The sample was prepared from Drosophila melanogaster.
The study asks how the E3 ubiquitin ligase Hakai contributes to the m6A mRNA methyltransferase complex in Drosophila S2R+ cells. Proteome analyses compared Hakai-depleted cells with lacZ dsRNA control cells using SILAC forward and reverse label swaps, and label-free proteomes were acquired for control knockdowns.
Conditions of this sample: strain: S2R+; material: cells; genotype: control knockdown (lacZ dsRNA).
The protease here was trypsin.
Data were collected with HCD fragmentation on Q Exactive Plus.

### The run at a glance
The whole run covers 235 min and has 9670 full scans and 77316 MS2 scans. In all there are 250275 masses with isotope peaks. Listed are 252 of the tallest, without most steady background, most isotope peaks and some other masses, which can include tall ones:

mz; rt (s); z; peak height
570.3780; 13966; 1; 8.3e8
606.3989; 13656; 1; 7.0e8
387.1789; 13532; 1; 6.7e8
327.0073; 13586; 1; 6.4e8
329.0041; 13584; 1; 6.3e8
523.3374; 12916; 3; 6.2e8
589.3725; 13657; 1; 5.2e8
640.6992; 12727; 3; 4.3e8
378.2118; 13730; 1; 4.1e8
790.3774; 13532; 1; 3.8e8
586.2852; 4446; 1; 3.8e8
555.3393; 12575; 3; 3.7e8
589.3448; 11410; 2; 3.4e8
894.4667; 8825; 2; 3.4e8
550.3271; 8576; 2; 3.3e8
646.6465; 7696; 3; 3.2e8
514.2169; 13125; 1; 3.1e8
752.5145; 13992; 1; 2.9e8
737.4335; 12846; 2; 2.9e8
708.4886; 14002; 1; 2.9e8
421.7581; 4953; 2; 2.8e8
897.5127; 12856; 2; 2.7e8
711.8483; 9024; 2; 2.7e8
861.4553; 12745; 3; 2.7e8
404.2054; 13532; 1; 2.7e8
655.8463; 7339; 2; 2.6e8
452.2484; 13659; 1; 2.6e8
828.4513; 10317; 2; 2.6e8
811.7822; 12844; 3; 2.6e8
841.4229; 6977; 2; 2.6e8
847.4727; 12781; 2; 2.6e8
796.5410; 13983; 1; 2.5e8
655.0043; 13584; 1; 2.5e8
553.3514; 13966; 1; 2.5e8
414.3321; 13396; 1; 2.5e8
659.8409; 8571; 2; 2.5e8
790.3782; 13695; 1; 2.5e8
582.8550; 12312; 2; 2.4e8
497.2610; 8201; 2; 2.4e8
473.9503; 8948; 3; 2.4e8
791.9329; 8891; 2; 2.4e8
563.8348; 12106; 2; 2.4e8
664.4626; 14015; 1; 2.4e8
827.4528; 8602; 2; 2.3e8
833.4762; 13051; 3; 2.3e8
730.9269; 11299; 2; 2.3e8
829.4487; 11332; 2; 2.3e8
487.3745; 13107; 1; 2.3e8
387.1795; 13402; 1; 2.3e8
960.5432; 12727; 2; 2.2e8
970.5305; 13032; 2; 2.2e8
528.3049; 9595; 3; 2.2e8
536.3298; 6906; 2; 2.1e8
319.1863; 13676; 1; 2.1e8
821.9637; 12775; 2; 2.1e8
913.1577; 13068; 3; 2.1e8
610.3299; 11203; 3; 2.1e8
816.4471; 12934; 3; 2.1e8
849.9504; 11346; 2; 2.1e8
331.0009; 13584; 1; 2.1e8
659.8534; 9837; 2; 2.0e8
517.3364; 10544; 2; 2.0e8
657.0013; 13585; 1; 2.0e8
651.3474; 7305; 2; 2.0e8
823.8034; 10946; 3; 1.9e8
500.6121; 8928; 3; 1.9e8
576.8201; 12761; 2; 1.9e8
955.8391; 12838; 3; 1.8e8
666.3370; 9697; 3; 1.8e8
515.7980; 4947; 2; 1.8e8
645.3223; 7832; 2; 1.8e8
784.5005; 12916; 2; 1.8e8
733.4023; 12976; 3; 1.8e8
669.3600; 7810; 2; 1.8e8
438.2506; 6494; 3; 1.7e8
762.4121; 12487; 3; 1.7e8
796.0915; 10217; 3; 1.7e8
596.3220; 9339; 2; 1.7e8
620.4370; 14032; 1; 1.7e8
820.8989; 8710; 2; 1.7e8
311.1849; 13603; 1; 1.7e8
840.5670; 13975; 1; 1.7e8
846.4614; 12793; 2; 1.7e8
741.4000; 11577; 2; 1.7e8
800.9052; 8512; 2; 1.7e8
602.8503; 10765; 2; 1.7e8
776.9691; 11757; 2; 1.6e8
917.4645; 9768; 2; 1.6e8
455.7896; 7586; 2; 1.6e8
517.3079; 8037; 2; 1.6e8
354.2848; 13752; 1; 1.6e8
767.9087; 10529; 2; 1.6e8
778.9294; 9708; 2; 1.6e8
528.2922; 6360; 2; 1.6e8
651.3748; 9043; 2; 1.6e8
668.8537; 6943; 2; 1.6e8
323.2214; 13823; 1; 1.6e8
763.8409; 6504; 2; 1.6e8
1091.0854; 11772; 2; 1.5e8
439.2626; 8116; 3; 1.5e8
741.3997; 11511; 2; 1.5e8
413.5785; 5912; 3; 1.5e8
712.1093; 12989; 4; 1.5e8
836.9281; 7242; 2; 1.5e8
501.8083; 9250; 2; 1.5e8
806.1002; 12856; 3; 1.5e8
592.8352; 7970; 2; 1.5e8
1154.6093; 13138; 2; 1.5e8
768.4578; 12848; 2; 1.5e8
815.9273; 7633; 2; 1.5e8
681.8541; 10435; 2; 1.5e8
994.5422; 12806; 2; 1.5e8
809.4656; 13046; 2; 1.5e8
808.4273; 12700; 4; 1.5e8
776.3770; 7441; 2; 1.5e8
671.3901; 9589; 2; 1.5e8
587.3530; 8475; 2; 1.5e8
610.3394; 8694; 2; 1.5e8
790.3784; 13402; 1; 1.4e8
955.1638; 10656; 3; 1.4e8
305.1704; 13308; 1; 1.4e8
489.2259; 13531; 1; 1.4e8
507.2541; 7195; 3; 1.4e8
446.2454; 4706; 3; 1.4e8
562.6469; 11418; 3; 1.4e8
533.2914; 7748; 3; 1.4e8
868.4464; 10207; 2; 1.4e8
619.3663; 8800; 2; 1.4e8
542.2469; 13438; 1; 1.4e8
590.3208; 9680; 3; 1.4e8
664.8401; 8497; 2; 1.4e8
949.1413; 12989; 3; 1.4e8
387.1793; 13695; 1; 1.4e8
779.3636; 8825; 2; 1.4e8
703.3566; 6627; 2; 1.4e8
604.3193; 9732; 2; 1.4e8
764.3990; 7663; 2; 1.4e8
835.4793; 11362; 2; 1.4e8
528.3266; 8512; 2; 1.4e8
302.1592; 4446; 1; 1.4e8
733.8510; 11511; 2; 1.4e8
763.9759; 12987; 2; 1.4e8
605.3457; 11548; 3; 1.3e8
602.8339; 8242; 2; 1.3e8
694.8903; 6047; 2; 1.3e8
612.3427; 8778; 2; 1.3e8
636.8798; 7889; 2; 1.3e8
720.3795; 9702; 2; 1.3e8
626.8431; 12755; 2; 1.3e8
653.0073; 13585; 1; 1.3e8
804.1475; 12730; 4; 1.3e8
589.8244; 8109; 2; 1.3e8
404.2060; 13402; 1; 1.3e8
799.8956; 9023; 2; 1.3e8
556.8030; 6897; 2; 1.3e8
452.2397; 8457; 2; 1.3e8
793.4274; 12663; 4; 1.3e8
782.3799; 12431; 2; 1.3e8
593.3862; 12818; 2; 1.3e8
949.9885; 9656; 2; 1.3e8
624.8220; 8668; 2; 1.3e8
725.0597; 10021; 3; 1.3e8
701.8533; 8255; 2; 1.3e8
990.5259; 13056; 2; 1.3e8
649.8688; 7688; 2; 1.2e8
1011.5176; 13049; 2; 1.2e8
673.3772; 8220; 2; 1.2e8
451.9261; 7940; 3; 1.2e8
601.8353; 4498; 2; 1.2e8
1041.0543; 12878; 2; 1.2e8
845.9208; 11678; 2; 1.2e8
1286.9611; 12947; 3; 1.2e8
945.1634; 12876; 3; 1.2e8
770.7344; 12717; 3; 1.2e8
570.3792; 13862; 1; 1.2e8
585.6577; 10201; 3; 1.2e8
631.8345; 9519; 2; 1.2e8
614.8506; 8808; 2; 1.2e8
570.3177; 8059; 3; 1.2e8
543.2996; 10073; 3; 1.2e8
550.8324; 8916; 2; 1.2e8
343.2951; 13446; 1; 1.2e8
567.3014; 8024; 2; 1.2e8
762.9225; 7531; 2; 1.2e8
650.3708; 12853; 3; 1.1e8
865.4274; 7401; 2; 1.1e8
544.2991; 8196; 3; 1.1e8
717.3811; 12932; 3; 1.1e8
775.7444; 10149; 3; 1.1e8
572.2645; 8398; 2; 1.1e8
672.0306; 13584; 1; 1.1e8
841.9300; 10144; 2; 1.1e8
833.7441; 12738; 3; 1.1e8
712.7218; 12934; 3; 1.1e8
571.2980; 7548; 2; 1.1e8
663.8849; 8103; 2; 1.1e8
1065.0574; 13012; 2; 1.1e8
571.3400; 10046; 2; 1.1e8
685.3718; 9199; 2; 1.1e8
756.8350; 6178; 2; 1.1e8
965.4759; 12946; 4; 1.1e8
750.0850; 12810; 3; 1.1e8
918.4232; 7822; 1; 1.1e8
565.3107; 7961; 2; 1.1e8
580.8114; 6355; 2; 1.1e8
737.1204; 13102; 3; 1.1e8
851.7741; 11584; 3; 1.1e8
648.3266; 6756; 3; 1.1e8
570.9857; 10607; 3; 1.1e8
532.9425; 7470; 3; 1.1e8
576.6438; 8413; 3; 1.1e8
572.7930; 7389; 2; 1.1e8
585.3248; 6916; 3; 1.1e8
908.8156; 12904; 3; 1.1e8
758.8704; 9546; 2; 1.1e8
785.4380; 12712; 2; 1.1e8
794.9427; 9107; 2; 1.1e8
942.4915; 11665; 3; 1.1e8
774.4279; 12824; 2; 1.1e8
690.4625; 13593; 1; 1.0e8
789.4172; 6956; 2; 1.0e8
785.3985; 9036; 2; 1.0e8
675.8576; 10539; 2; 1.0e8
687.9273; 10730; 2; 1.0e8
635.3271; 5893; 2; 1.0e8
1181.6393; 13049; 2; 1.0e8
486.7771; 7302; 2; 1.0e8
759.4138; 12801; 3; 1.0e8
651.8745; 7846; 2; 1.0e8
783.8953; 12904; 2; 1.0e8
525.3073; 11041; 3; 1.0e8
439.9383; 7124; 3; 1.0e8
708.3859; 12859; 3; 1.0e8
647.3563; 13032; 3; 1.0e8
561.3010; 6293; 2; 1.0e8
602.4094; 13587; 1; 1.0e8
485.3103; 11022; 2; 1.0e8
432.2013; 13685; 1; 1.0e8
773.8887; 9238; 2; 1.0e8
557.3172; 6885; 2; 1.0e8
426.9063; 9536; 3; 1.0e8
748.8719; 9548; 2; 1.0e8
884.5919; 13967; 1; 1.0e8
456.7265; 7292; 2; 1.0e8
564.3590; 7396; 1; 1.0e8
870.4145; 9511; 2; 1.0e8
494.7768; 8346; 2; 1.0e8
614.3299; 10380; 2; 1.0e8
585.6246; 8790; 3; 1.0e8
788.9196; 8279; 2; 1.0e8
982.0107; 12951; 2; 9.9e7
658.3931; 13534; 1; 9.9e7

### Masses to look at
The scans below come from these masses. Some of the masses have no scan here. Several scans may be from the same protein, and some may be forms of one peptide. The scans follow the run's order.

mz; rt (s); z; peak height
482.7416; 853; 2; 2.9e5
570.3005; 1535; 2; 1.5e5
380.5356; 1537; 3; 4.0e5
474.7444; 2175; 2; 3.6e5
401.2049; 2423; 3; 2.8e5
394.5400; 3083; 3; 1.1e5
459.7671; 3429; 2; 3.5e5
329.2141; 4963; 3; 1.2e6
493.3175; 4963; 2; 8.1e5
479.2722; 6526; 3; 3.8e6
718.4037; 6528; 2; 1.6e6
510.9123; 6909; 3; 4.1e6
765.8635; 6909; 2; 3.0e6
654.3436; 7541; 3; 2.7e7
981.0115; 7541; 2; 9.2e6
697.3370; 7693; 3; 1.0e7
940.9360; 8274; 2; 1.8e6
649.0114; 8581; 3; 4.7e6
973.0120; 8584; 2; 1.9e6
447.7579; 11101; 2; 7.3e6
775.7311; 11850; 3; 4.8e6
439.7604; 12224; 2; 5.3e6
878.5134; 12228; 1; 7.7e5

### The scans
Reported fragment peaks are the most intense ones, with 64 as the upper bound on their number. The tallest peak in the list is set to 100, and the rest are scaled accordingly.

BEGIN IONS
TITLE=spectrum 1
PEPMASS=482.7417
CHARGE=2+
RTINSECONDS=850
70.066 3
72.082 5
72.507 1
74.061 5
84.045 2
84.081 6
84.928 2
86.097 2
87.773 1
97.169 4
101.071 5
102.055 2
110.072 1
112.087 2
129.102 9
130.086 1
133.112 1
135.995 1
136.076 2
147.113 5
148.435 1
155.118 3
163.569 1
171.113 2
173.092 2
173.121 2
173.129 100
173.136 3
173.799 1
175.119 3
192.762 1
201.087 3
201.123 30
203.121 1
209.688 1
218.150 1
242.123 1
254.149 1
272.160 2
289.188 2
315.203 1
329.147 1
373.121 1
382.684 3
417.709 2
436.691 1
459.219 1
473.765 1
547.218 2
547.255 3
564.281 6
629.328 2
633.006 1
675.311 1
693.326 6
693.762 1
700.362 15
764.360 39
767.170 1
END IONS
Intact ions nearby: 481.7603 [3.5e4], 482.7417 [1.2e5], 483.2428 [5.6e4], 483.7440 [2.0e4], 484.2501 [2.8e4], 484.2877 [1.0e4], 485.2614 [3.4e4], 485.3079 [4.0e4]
Explained peaks:
147.113	y1 +K
218.150	y2 +A
289.188	y3 +A
564.281	y5 +QM[+15.9949]
693.326	y6 +E
764.360	y7 +A
382.684	y7(2+)
201.123	b2 +TV
272.160	b3 +A
129.102	y1-H2O
130.086	y1-NH3
547.255	y5-NH3
629.328	y6-CH4SO
675.311	y6-H2O
700.362	y7-CH4SO
254.149	b3-H2O
74.061	a1
173.129	a2
171.113	internal-VA
173.092	internal-AE-CO
201.087	internal-AE
329.147	internal-AEQ
72.082	immonium V
84.045	immonium E-H2O
84.081	immonium K-NH3
101.071	immonium Q
102.055	immonium E
Peptide call: TVAEQM[+15.9949]AAK
P(correct): 0.99
Alternative assignments: nothing close

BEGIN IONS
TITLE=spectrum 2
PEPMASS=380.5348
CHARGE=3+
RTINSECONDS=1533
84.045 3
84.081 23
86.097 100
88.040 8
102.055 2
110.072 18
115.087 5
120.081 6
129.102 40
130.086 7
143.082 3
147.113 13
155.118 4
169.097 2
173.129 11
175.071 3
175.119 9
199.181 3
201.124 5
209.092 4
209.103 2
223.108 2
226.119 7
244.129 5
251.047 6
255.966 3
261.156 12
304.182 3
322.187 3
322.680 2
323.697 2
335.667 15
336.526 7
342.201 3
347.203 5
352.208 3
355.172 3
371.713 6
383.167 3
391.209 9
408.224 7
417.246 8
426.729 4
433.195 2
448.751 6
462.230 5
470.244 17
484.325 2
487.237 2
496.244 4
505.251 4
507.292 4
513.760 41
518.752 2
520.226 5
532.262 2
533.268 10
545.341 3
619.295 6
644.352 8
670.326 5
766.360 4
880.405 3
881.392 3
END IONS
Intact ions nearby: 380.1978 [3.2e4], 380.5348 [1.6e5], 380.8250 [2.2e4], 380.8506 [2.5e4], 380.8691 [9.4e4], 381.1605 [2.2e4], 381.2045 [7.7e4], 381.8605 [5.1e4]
Explained peaks:
147.113	y1 +K
261.156	y2 +N
408.224	y3 +F
507.292	y4 +V
644.352	y5 +H
322.680	y5(2+)
391.209	y6(2+) +H
426.729	y7(2+) +A
470.244	y8(2+) +S
513.760	y9(2+) +S
201.124	b2 +LS
129.102	y1-H2O
130.086	y1-NH3
244.129	y2-NH3
505.251	y9-NH3(2+)
173.129	a2
175.071	internal-SS
209.103	internal-AH
383.167	internal-SSAH
433.195	internal-SAHH
84.081	immonium K-NH3
86.097	immonium L/I
110.072	immonium H
120.081	immonium F
Peptide call: LSSAHHVFNK
P(correct): 0.99
Alternative assignments: nothing close

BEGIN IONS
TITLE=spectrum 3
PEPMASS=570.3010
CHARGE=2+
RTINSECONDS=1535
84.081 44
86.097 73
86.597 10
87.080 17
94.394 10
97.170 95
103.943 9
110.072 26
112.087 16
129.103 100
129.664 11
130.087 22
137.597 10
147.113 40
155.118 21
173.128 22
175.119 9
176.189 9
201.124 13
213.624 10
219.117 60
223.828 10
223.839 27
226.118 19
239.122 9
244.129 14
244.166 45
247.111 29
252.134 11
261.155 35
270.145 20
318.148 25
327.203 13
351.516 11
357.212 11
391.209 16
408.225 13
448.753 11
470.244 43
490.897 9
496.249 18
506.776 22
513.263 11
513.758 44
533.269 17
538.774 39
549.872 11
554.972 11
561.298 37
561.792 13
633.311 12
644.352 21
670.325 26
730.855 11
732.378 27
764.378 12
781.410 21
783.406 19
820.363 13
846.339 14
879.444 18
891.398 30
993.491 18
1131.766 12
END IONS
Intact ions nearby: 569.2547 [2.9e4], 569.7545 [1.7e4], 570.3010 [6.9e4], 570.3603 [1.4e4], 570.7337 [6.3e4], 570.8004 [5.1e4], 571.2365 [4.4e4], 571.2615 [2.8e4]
The same neutral mass as scan 2, in a different charge state and at about the same time. Recurring here: scan 2's b2, y1, y2, y3, y5, y6(2+), y8(2+) and y9(2+).
Explained peaks:
147.113	y1 +K
261.155	y2 +N
408.225	y3 +F
644.352	y5 +HV
781.410	y6 +H
391.209	y6(2+)
470.244	y8(2+) +SA
513.758	y9(2+) +S
201.124	b2 +LS
496.249	b5 +SAH
633.311	b6 +H
732.378	b7 +V
879.444	b8 +F
993.491	b9 +N
129.103	y1-H2O
130.087	y1-NH3
244.129	y2-NH3
764.378	y6-NH3
270.145	b3-H2O
173.128	a2
561.298	prec-H2O(2+)
561.792	prec-NH3(2+)
84.081	immonium K-NH3
86.097	immonium L/I
110.072	immonium H
Peptide call: LSSAHHVFNK
P(correct): 0.99
Alternative assignments: nothing close

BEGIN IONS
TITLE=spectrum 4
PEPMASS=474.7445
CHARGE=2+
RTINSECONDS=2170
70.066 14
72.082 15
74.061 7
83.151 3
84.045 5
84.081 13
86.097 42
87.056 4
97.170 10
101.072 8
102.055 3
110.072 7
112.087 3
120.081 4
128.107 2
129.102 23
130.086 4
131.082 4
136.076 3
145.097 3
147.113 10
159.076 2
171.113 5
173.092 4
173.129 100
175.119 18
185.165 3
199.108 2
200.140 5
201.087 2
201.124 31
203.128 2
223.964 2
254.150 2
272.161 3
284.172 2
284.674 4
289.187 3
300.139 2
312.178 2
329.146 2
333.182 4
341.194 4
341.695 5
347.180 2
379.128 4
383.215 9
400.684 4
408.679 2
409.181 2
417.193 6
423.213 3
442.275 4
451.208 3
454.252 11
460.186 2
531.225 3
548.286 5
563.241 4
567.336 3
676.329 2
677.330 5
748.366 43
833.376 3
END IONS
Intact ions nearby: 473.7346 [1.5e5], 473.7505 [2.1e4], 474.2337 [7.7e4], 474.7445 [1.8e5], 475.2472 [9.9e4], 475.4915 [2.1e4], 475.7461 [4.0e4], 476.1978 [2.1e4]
Relative to scan 1, this peptide measures about 15.99 Da lighter. Shared peaks include that scan's b2, b3, y1 and y3. Shifted by that mass: that scan's y5 to 548.286, y6 to 677.330, y7 to 748.366.
Explained peaks:
147.113	y1 +K
289.187	y3 +AA
548.286	y5 +QM
677.330	y6 +E
748.366	y7 +A
201.124	b2 +TV
272.161	b3 +A
129.102	y1-H2O
130.086	y1-NH3
200.140	y2-H2O
254.150	b3-H2O
74.061	a1
173.129	a2
171.113	internal-VA
173.092	internal-AE-CO
201.087	internal-AE
329.146	internal-AEQ
460.186	internal-AEQM
72.082	immonium V
84.045	immonium E-H2O
84.081	immonium K-NH3
101.072	immonium Q
102.055	immonium E
Peptide call: TVAEQMAAK
P(correct): 0.99
Alternative assignments: nothing close

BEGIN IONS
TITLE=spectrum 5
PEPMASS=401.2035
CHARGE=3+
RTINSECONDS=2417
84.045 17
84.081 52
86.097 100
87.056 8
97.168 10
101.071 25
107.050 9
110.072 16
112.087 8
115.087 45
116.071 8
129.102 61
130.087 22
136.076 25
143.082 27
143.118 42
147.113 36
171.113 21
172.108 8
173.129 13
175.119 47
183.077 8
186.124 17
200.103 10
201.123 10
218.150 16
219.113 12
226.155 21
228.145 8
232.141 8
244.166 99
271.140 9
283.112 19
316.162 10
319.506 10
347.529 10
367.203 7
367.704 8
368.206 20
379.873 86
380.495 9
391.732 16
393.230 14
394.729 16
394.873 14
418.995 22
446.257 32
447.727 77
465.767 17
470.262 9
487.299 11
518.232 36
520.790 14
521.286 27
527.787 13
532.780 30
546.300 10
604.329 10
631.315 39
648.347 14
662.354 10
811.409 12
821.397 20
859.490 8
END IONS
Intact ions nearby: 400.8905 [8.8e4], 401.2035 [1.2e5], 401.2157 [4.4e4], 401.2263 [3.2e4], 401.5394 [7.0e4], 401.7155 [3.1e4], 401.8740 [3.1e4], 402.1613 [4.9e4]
Explained peaks: none made
Peptide call: unidentified

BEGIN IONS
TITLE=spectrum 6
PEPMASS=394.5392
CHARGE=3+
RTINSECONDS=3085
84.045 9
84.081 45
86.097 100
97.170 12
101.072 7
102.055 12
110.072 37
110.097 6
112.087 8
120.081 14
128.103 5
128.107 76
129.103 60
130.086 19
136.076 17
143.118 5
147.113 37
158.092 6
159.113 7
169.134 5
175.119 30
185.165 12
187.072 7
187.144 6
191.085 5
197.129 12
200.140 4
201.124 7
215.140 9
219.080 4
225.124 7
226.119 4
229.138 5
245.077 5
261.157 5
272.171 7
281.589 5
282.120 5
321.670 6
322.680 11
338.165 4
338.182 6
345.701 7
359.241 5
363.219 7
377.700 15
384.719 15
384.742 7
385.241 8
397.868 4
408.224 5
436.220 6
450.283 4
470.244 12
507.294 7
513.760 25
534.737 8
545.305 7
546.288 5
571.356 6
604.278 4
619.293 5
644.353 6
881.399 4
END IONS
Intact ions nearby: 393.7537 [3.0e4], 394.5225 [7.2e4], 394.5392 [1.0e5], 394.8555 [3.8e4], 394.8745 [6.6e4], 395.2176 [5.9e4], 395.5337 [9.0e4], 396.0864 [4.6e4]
Compared with scan 3, the neutral mass is about 42.01 Da heavier. Recurring here: that scan's y1, y2, y3, y5, y8(2+) and y9(2+).
Explained peaks:
147.113	y1 +K
261.157	y2 +N
408.224	y3 +F
507.294	y4 +V
644.353	y5 +H
322.680	y5(2+)
470.244	y8(2+) +SAH
513.760	y9(2+) +S
338.165	b6(2+)
129.103	y1-H2O
130.086	y1-NH3
225.124	b2-H2O
128.107	a1
215.140	a2
84.081	immonium K-NH3
86.097	immonium L/I
110.072	immonium H
120.081	immonium F
Peptide call: [+42.0106]-LSSAHHVFNK
P(correct): 0.90
Alternative assignments: nothing close

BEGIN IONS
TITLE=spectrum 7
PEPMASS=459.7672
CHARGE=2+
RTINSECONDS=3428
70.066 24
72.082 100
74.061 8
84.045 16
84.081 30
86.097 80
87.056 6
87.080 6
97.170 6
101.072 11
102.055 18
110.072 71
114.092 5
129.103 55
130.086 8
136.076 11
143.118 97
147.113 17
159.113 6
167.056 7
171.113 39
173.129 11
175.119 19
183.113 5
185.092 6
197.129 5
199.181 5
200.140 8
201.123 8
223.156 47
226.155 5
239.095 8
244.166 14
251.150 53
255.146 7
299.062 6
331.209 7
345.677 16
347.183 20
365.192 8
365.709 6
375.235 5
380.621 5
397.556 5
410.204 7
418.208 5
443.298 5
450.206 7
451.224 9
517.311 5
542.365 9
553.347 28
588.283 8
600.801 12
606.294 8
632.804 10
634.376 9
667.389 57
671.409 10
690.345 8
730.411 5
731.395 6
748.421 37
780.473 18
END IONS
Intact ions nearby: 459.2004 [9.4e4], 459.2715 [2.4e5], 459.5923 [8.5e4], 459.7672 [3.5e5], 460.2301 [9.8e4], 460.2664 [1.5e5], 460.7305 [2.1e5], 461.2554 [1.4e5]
Explained peaks: none made
Peptide call: none found

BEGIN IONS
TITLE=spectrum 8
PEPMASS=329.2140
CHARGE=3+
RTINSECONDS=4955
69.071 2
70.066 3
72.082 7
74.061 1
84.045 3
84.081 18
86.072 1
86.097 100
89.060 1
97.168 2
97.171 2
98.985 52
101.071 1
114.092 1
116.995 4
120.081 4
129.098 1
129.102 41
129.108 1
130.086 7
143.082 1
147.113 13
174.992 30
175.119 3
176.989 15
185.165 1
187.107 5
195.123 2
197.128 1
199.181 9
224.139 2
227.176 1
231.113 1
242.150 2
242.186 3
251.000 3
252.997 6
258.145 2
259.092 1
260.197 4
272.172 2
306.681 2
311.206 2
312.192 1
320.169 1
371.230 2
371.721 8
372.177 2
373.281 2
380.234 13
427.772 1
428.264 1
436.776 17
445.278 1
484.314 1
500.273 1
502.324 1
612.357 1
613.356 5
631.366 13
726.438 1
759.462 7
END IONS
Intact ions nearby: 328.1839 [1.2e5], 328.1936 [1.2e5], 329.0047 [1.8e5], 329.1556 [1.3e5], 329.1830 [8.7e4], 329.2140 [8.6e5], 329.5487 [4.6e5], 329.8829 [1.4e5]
Explained peaks:
147.113	y1 +K
74.061	y1(2+)
260.197	y2 +L
373.281	y3 +L
502.324	y4 +E
631.366	y5 +E
759.462	y6 +K
380.234	y6(2+)
436.776	y7(2+) +I
227.176	b2 +LI
484.314	b4 +KE
613.356	b5 +E
726.438	b6 +L
129.102	y1-H2O
130.086	y1-NH3
242.186	y2-H2O
371.230	y6-H2O(2+)
371.721	y6-NH3(2+)
427.772	y7-H2O(2+)
428.264	y7-NH3(2+)
199.181	a2
258.145	internal-KE
259.092	internal-EE
372.177	internal-EEL
500.273	internal-IKEE
84.045	immonium E-H2O
84.081	immonium K-NH3
86.097	immonium L/I
Peptide call: LIKEELLK
P(correct): 0.99
Alternative assignments: nothing close

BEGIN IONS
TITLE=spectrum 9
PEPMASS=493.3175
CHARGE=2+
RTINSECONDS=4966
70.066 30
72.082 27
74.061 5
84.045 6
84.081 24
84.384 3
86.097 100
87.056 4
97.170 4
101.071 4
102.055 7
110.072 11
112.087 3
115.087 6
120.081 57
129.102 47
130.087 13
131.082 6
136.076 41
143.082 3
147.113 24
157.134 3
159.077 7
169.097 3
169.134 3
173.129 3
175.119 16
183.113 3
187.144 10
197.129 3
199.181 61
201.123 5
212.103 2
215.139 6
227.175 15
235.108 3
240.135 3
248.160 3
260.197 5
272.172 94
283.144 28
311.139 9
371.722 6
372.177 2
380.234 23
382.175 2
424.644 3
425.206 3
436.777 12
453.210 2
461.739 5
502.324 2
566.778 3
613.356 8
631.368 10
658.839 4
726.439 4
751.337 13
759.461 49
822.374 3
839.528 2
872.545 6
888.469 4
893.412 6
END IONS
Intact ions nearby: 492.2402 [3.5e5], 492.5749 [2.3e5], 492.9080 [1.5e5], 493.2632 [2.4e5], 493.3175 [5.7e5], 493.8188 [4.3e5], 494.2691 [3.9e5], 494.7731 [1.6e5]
The same neutral mass as scan 8, at another charge and at about the same time. The peaks in common include scan 8's b6, y1, y2, y4, y5, y6, y6(2+) and y7(2+).
Explained peaks:
147.113	y1 +K
260.197	y2 +L
502.324	y4 +EL
631.368	y5 +E
759.461	y6 +K
380.234	y6(2+)
872.545	y7 +I
436.777	y7(2+)
227.175	b2 +LI
613.356	b5 +KEE
726.439	b6 +L
839.528	b7 +L
129.102	y1-H2O
130.087	y1-NH3
371.722	y6-NH3(2+)
199.181	a2
372.177	internal-EEL
84.045	immonium E-H2O
84.081	immonium K-NH3
86.097	immonium L/I
102.055	immonium E
Peptide call: LIKEELLK
P(correct): 0.99
Alternative assignments: nothing close

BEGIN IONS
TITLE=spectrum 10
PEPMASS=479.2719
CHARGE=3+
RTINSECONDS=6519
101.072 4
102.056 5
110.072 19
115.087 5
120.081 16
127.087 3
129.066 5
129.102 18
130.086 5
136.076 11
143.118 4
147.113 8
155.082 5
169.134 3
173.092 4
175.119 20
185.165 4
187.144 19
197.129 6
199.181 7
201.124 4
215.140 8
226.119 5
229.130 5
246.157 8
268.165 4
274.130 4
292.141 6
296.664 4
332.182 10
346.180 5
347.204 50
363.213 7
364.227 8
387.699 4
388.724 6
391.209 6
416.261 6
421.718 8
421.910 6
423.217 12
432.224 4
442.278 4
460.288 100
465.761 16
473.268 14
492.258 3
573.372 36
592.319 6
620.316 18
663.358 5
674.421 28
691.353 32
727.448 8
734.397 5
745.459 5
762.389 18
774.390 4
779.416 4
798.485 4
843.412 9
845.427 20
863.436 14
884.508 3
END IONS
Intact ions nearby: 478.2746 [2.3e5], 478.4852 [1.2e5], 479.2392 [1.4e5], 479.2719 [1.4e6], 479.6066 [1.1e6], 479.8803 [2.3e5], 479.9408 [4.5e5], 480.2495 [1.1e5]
Explained peaks:
175.119	y1 +R
246.157	y2 +A
347.204	y3 +T
460.288	y4 +L
573.372	y5 +L
674.421	y6 +T
745.459	y7 +A
155.082	b2 +GP
292.141	b3 +H
391.209	b4 +V
492.258	b5 +T
620.316	b7 +GA
691.353	b8 +A
346.180	b8(2+)
762.389	b9 +A
863.436	b10 +T
432.224	b10(2+)
229.130	y2-NH3
442.278	y4-H2O
727.448	y7-H2O
364.227	y7-H2O(2+)
798.485	y8-H2O
274.130	b3-H2O
845.427	b10-H2O
423.217	b10-H2O(2+)
127.087	a2
363.213	a4
592.319	a7
663.358	a8
734.397	a9
473.268	prec-H2O(3+)
101.072	internal-GA-CO
129.066	internal-GA
173.092	internal-AT
187.144	internal-TL-CO
197.129	internal-TL-H2O
201.124	internal-VT
215.140	internal-TL
110.072	immonium H
Peptide call: GPHVTGAAATLLTAR
P(correct): 0.99
Alternative assignments: nothing close

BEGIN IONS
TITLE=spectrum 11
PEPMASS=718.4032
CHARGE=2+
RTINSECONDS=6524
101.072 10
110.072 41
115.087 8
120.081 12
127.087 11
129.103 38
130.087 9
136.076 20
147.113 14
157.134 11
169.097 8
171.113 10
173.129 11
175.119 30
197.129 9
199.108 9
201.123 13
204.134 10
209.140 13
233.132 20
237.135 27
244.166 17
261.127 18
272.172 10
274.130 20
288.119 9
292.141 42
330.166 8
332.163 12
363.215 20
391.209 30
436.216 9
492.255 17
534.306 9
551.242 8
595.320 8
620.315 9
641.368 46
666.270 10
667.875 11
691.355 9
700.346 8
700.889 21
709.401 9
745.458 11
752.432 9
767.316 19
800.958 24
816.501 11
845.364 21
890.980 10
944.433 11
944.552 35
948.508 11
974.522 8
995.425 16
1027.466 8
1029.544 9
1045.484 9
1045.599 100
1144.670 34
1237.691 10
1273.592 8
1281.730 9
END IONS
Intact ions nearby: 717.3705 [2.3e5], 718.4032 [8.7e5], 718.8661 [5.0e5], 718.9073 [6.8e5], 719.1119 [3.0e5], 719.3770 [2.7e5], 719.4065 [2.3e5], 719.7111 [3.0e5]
Same neutral mass as scan 10, in a different charge state and at about the same time. Shared peaks include that scan's b3, b4, b5, b7, b8, y1 and y7.
Explained peaks:
175.119	y1 +R
745.458	y7
816.501	y8 +A
944.552	y10 +GA
1045.599	y11 +T
1144.670	y12 +V
1281.730	y13 +H
641.368	y13(2+)
292.141	b3 +GPH
391.209	b4 +V
492.255	b5 +T
620.315	b7 +GA
691.355	b8 +A
274.130	b3-H2O
127.087	a2
363.215	a4
709.401	prec-H2O(2+)
173.129	internal-VT-CO
201.123	internal-VT
209.140	internal-HV-CO
237.135	internal-HV
110.072	immonium H
Peptide call: GPHVTGAAATLLTAR
P(correct): 0.99
Alternative assignments: nothing close

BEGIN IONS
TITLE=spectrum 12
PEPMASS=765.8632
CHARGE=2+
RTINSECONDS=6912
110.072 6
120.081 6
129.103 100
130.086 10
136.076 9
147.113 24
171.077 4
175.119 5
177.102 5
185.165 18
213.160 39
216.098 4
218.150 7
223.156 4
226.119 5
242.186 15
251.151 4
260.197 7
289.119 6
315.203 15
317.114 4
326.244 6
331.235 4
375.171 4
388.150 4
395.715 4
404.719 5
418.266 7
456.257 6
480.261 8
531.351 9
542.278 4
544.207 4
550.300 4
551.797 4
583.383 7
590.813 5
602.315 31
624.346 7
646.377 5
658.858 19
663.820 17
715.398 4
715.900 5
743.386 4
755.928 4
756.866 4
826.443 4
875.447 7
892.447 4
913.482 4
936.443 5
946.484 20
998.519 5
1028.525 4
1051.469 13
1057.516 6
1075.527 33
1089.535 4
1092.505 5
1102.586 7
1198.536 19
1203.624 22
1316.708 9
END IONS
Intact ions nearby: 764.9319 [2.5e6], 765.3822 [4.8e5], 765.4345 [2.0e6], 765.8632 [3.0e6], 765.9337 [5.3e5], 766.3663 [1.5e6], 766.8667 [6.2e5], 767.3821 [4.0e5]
Explained peaks:
147.113	y1 +K
218.150	y2 +A
550.300	y5 +FNA
936.443	y8 +EQE
1051.469	y9 +D
1198.536	y10 +F
663.820	y11(2+) +K
480.261	b4
129.103	y1-H2O
130.086	y1-NH3
177.102	a2
756.866	prec-H2O(2+)
120.081	immonium F
Peptide call: GFKFDEQEFNAAK
P(correct): 0.99
Alternative assignments: nothing close
Another precursor seems to contribute: VLIKEANDDLSALK, 2+, precursor 764.93. Ions: b2 213.160, y2 260.197, b3 326.244, y3 331.235, y4 418.266, y5 531.351, b5 583.383, y6 646.377, y8 875.447, y9 946.484, b9 998.519, y10 1075.527, y11 1203.624, y12 1316.708

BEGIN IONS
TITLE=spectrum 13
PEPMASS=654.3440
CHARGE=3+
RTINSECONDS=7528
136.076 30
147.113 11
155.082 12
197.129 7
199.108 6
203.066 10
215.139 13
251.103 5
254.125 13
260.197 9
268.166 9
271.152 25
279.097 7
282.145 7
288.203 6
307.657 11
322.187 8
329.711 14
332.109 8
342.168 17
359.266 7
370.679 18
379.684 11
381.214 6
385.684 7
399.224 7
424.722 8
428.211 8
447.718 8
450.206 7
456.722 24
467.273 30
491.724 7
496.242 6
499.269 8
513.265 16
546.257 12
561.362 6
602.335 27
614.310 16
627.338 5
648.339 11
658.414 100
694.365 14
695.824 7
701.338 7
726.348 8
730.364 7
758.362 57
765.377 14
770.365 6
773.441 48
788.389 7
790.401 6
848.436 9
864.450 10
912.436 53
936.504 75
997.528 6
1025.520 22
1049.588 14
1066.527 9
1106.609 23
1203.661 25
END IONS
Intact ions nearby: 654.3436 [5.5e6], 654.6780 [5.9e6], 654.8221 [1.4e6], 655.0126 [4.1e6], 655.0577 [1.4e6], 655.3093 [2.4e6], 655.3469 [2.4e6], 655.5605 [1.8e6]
Explained peaks:
147.113	y1 +K
260.197	y2 +L
359.266	y3 +V
561.362	y5 +TT
658.414	y6 +P
329.711	y6(2+)
773.441	y7 +D
936.504	y8 +Y
1049.588	y9 +L
1106.609	y10 +G
1203.661	y11 +P
602.335	y11(2+)
271.152	b2 +NR
467.273	b4 +PV
614.310	b5 +M[+15.9949]
307.657	b5(2+)
701.338	b6 +S
758.362	b7 +G
379.684	b7(2+)
428.211	b8(2+) +P
912.436	b9 +G
456.722	b9(2+)
1025.520	b10 +L
513.265	b10(2+)
254.125	b2-NH3
342.168	b6-H2O(2+)
694.365	b7-CH4SO
370.679	b7-H2O(2+)
848.436	b9-CH4SO
447.718	b9-H2O(2+)
730.364	a7
997.528	a10
648.339	prec-H2O(3+)
155.082	internal-GP
197.129	internal-PV
199.108	internal-PT
251.103	internal-YD-CO
268.166	internal-PGL
279.097	internal-YD
399.224	internal-PTTV
546.257	internal-PGLYD
136.076	immonium Y
Peptide call: NRPVM[+15.9949]SGPGLYDPTTVLK
P(correct): 0.99
Alternative assignments: nothing close

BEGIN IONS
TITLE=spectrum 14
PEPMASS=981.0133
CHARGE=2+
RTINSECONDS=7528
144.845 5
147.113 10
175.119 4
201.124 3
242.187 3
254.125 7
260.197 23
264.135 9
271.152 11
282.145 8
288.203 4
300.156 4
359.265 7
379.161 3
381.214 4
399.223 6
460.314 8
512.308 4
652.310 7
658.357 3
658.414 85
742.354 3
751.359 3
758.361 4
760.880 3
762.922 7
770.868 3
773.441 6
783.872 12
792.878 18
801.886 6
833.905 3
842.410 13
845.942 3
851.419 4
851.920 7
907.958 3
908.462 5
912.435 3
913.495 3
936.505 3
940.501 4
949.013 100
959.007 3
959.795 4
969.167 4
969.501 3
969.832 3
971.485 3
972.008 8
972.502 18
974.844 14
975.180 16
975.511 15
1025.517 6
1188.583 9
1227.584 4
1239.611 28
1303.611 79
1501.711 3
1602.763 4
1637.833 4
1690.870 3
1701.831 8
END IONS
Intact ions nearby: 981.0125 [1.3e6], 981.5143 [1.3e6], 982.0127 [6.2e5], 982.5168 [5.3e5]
The same neutral mass as scan 13, at another charge and at about the same time. The peaks in common include scan 13's b9, b10, y1, y2, y3, y6, y7 and y8.
Explained peaks:
147.113	y1 +K
260.197	y2 +L
359.265	y3 +V
460.314	y4 +T
658.414	y6 +PT
773.441	y7 +D
936.505	y8 +Y
1690.870	y16
845.942	y16(2+)
271.152	b2 +NR
758.361	b7
912.435	b9 +PG
1025.517	b10 +L
1188.583	b11 +Y
1303.611	b12 +D
652.310	b12(2+)
1501.711	b14 +PT
751.359	b14(2+)
1602.763	b15 +T
801.886	b15(2+)
1701.831	b16 +V
851.419	b16(2+)
907.958	b17(2+) +L
242.187	y2-H2O
254.125	b2-NH3
1239.611	b12-CH4SO
742.354	b14-H2O(2+)
792.878	b15-H2O(2+)
1637.833	b16-CH4SO
842.410	b16-H2O(2+)
949.013	prec-CH4SO(2+)
972.008	prec-H2O(2+)
972.502	prec-NH3(2+)
201.124	internal-TV
282.145	internal-PTT-H2O
300.156	internal-PTT
399.223	internal-PTTV
512.308	internal-PTTVL
851.920	b16(2+) isotope
908.462	b17(2+) isotope
Peptide call: NRPVM[+15.9949]SGPGLYDPTTVLK
P(correct): 0.99
Alternative assignments: nothing close

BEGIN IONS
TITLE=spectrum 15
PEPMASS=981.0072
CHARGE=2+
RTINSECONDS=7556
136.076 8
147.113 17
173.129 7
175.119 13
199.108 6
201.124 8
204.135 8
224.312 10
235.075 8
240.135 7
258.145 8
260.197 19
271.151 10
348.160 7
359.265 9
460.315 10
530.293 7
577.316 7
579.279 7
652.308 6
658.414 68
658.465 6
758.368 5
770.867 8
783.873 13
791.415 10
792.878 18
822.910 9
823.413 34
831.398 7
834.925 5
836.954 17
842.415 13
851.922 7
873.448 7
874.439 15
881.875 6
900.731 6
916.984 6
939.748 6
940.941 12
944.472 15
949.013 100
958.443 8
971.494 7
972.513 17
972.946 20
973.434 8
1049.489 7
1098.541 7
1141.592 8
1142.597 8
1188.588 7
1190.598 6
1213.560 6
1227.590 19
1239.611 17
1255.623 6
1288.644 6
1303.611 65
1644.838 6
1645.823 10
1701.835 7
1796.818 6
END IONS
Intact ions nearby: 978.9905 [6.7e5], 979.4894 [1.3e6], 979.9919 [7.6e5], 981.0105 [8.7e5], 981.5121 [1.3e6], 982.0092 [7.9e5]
The same neutral mass as scan 13, in a different charge state and at about the same time. Recurring here: that scan's b2, b7, y1, y2, y3 and y6.
Explained peaks:
147.113	y1 +K
260.197	y2 +L
359.265	y3 +V
460.315	y4 +T
658.414	y6 +PT
271.151	b2 +NR
758.368	b7
1188.588	b11
1303.611	b12 +D
652.308	b12(2+)
1701.835	b16
791.415	b8-CH4SO
1239.611	b12-CH4SO
792.878	b15-H2O(2+)
842.415	b16-H2O(2+)
949.013	prec-CH4SO(2+)
136.076	immonium Y
Peptide call: NRPVM[+15.9949]SGPGLYDPTTVLK
P(correct): 0.90
Alternative assignments: nothing close

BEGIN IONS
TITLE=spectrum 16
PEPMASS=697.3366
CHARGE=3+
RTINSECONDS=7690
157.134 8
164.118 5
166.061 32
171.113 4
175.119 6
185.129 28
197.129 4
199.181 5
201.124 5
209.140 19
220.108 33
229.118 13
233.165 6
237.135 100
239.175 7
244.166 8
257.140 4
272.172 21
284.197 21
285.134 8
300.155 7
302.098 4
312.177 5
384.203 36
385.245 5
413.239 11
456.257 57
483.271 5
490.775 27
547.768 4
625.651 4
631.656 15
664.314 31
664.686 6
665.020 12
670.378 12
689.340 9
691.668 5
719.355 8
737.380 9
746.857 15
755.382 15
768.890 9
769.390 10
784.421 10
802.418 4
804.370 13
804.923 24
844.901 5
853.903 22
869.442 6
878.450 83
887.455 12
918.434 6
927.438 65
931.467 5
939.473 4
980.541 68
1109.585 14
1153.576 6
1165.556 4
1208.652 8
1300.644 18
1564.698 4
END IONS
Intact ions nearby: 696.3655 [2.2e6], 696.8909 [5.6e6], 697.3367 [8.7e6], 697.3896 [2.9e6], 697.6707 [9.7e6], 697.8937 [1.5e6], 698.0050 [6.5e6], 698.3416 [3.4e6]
Explained peaks: none made
Peptide call: no peptide assigned
Some peaks fit a peptide that may have been co-isolated: IAVEPVNPSELPK, 2+, precursor 696.89. Ions: b2 185.129, y2 244.166, b3 284.197, b4 413.239, y6 670.378, y7 784.421, y9 980.541, y10 1109.585, y11 1208.652

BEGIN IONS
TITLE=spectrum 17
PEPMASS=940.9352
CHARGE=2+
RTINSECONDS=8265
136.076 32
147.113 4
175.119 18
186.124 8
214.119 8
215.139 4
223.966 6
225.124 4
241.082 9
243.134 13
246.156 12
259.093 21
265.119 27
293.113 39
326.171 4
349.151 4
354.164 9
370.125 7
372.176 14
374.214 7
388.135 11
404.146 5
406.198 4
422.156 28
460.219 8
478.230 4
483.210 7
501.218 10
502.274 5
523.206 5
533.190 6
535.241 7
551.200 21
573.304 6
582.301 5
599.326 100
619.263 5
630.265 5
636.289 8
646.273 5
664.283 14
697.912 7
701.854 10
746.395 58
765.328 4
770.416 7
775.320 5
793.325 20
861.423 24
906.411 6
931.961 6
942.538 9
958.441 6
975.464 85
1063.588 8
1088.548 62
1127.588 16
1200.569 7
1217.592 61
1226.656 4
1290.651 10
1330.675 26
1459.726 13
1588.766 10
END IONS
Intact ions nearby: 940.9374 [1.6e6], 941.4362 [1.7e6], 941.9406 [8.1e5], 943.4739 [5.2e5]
Explained peaks:
175.119	y1 +R
246.156	y2 +A
374.214	y3 +Q
502.274	y4 +Q
599.326	y5 +P
746.395	y6 +F
861.423	y7 +D
975.464	y8 +N
1088.548	y9 +I
1217.592	y10 +E
1330.675	y11 +L
1459.726	y12 +E
1588.766	y13 +E
293.113	b2 +YE
422.156	b3 +E
551.200	b4 +E
664.283	b5 +L
793.325	b6 +E
906.411	b7 +I
582.301	y5-NH3
958.441	y8-NH3
1200.569	y10-NH3
404.146	b3-H2O
533.190	b4-H2O
646.273	b5-H2O
775.320	b6-H2O
265.119	a2
523.206	a4
636.289	a5
765.328	a6
215.139	internal-EL-CO
225.124	internal-EL-H2O
241.082	internal-EE-H2O
243.134	internal-EL
259.093	internal-EE
354.164	internal-EEL-H2O
370.125	internal-EEE-H2O
372.176	internal-EEL
388.135	internal-EEE
501.218	internal-EEEL
136.076	immonium Y
Peptide call: YEEELEINDFPQQAR
P(correct): 0.99
Alternative assignments: nothing close

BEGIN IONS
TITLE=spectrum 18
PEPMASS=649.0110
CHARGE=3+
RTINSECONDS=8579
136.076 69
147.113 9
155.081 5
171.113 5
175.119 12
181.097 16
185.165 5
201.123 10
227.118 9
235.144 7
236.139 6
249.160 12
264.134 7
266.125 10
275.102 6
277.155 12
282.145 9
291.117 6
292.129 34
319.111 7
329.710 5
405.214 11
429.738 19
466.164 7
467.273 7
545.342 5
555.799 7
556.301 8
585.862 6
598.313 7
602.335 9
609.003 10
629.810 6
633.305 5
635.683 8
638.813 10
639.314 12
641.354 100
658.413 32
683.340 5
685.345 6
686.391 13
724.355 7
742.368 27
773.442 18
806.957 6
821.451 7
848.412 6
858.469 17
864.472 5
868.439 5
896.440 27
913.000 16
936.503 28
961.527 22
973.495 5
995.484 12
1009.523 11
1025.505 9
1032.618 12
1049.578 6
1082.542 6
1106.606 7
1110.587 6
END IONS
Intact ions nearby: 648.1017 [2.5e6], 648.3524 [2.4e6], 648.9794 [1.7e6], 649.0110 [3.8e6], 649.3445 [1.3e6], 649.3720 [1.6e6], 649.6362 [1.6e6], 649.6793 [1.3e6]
Relative to scan 15, the neutral mass is about 15.99 Da lighter. Shared peaks include that scan's y1 and y6. Shifted by that mass: that scan's b7 to 742.368.
Explained peaks:
147.113	y1 +K
658.413	y6
329.710	y6(2+)
773.442	y7 +D
936.503	y8 +Y
1106.606	y10 +GL
602.335	y11(2+) +P
467.273	b4
598.313	b5 +M
685.345	b6 +S
742.368	b7 +G
896.440	b9 +PG
1009.523	b10 +L
724.355	b7-H2O
136.076	immonium Y
Peptide call: NRPVMSGPGLYDPTTVLK
P(correct): 0.99
Alternative assignments: nothing close

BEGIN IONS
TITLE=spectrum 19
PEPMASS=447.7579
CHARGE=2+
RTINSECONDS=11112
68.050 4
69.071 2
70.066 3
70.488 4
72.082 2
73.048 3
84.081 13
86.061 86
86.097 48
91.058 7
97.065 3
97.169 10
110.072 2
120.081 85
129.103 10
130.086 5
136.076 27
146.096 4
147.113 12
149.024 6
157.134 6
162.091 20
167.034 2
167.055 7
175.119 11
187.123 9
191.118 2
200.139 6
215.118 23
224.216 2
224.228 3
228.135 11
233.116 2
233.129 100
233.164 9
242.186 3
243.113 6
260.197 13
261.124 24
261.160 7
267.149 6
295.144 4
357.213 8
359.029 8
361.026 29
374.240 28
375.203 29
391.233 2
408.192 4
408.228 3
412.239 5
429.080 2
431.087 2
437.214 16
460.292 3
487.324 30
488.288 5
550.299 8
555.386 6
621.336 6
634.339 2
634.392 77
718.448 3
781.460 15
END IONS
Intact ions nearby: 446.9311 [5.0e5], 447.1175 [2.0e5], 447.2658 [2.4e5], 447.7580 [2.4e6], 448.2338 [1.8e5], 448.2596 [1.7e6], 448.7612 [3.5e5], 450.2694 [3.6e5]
Explained peaks:
147.113	y1 +K
260.197	y2 +L
374.240	y3 +N
487.324	y4 +I
261.160	b2 +IF
408.192	b3 +M[+15.9949]
129.103	y1-H2O
130.086	y1-NH3
242.186	y2-H2O
357.213	y3-NH3
233.164	a2
84.081	immonium K-NH3
86.097	immonium L/I
120.081	immonium F
Peptide call: IFM[+15.9949]INLK
P(correct): 0.75
Alternative assignments: nothing close

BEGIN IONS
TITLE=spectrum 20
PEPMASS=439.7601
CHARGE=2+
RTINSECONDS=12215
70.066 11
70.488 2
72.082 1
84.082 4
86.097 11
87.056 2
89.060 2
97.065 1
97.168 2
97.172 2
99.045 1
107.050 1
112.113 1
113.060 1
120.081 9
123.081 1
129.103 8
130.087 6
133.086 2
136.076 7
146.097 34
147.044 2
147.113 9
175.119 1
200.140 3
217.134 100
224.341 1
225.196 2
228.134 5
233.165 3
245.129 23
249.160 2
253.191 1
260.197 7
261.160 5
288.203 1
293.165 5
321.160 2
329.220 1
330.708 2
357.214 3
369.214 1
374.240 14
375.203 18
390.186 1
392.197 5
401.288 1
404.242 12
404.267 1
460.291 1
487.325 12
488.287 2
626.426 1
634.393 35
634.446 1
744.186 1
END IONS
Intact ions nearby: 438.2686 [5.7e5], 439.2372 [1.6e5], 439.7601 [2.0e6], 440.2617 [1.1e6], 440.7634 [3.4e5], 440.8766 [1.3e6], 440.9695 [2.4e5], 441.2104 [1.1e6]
Explained peaks:
147.113	y1 +K
260.197	y2 +L
374.240	y3 +N
487.325	y4 +I
261.160	b2 +IF
392.197	b3 +M
129.103	y1-H2O
130.087	y1-NH3
357.214	y3-NH3
233.165	a2
84.082	immonium K-NH3
86.097	immonium L/I
87.056	immonium N
120.081	immonium F
Peptide call: IFMINLK
P(correct): 0.85
Alternative assignments: nothing close

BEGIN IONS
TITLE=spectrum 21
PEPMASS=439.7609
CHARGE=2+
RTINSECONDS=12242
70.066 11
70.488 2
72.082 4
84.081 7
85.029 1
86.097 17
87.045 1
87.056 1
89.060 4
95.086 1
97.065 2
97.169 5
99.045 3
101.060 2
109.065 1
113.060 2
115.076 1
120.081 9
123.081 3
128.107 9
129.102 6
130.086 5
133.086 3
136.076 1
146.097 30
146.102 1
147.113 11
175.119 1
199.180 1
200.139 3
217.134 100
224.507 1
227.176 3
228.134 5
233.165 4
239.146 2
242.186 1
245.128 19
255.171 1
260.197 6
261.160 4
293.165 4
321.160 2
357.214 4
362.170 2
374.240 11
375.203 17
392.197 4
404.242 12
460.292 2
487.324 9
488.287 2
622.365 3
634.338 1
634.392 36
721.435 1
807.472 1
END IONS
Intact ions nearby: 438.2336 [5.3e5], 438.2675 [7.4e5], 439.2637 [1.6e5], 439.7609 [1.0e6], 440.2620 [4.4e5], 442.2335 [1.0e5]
Same precursor as scan 20 and at about the same time. Recurring here: scan 20's b2, b3, y1, y2, y3 and y4.
Explained peaks:
147.113	y1 +K
260.197	y2 +L
374.240	y3 +N
487.324	y4 +I
261.160	b2 +IF
392.197	b3 +M
129.102	y1-H2O
130.086	y1-NH3
242.186	y2-H2O
357.214	y3-NH3
233.165	a2
84.081	immonium K-NH3
86.097	immonium L/I
87.056	immonium N
120.081	immonium F
Peptide call: IFMINLK
P(correct): 0.85
Alternative assignments: nothing close

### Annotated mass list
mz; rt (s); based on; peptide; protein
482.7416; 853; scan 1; TVAEQM[+15.9949]AAK; Prp5
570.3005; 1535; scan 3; LSSAHHVFNK; Prp5
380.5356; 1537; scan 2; LSSAHHVFNK; Prp5
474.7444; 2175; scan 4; TVAEQMAAK; Prp5
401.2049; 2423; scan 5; unknown; -
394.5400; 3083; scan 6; [+42.0106]-LSSAHHVFNK; Prp5
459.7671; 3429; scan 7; unknown; -
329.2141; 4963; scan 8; LIKEELLK; Prp5
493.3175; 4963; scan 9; LIKEELLK; Prp5
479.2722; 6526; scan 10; GPHVTGAAATLLTAR; Prp5
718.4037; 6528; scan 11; GPHVTGAAATLLTAR; Prp5
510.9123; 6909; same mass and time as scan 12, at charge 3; GFKFDEQEFNAAK; Prp5
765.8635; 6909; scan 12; GFKFDEQEFNAAK; Prp5
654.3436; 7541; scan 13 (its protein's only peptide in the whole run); NRPVM[+15.9949]SGPGLYDPTTVLK; cni (rests on one peptide)
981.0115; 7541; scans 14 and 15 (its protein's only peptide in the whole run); NRPVM[+15.9949]SGPGLYDPTTVLK; cni (rests on one peptide)
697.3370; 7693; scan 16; unknown; -
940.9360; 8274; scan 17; YEEELEINDFPQQAR; Prp5
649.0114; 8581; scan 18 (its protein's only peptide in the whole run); NRPVMSGPGLYDPTTVLK; cni (rests on one peptide)
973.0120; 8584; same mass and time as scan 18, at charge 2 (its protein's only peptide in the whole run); NRPVMSGPGLYDPTTVLK; cni (rests on one peptide)
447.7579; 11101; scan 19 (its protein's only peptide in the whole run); IFM[+15.9949]INLK (uncertain); CG31915, if the peptide is right (rests on one peptide)
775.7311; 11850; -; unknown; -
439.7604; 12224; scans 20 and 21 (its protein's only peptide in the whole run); IFMINLK; CG31915 (rests on one peptide)
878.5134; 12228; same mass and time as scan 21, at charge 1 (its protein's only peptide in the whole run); IFMINLK; CG31915 (rests on one peptide)

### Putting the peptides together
- Scans 1, 2, 3, 4, 6, 8, 9, 10, 11, 12 and 17: 6 peptides of Probable ATP-dependent RNA helicase DDX46 (Prp5, Q9VXW2). These scans cover residues 915-927, 1072-1095, 1125-1139 and 1201-1218 of its 1224 residues.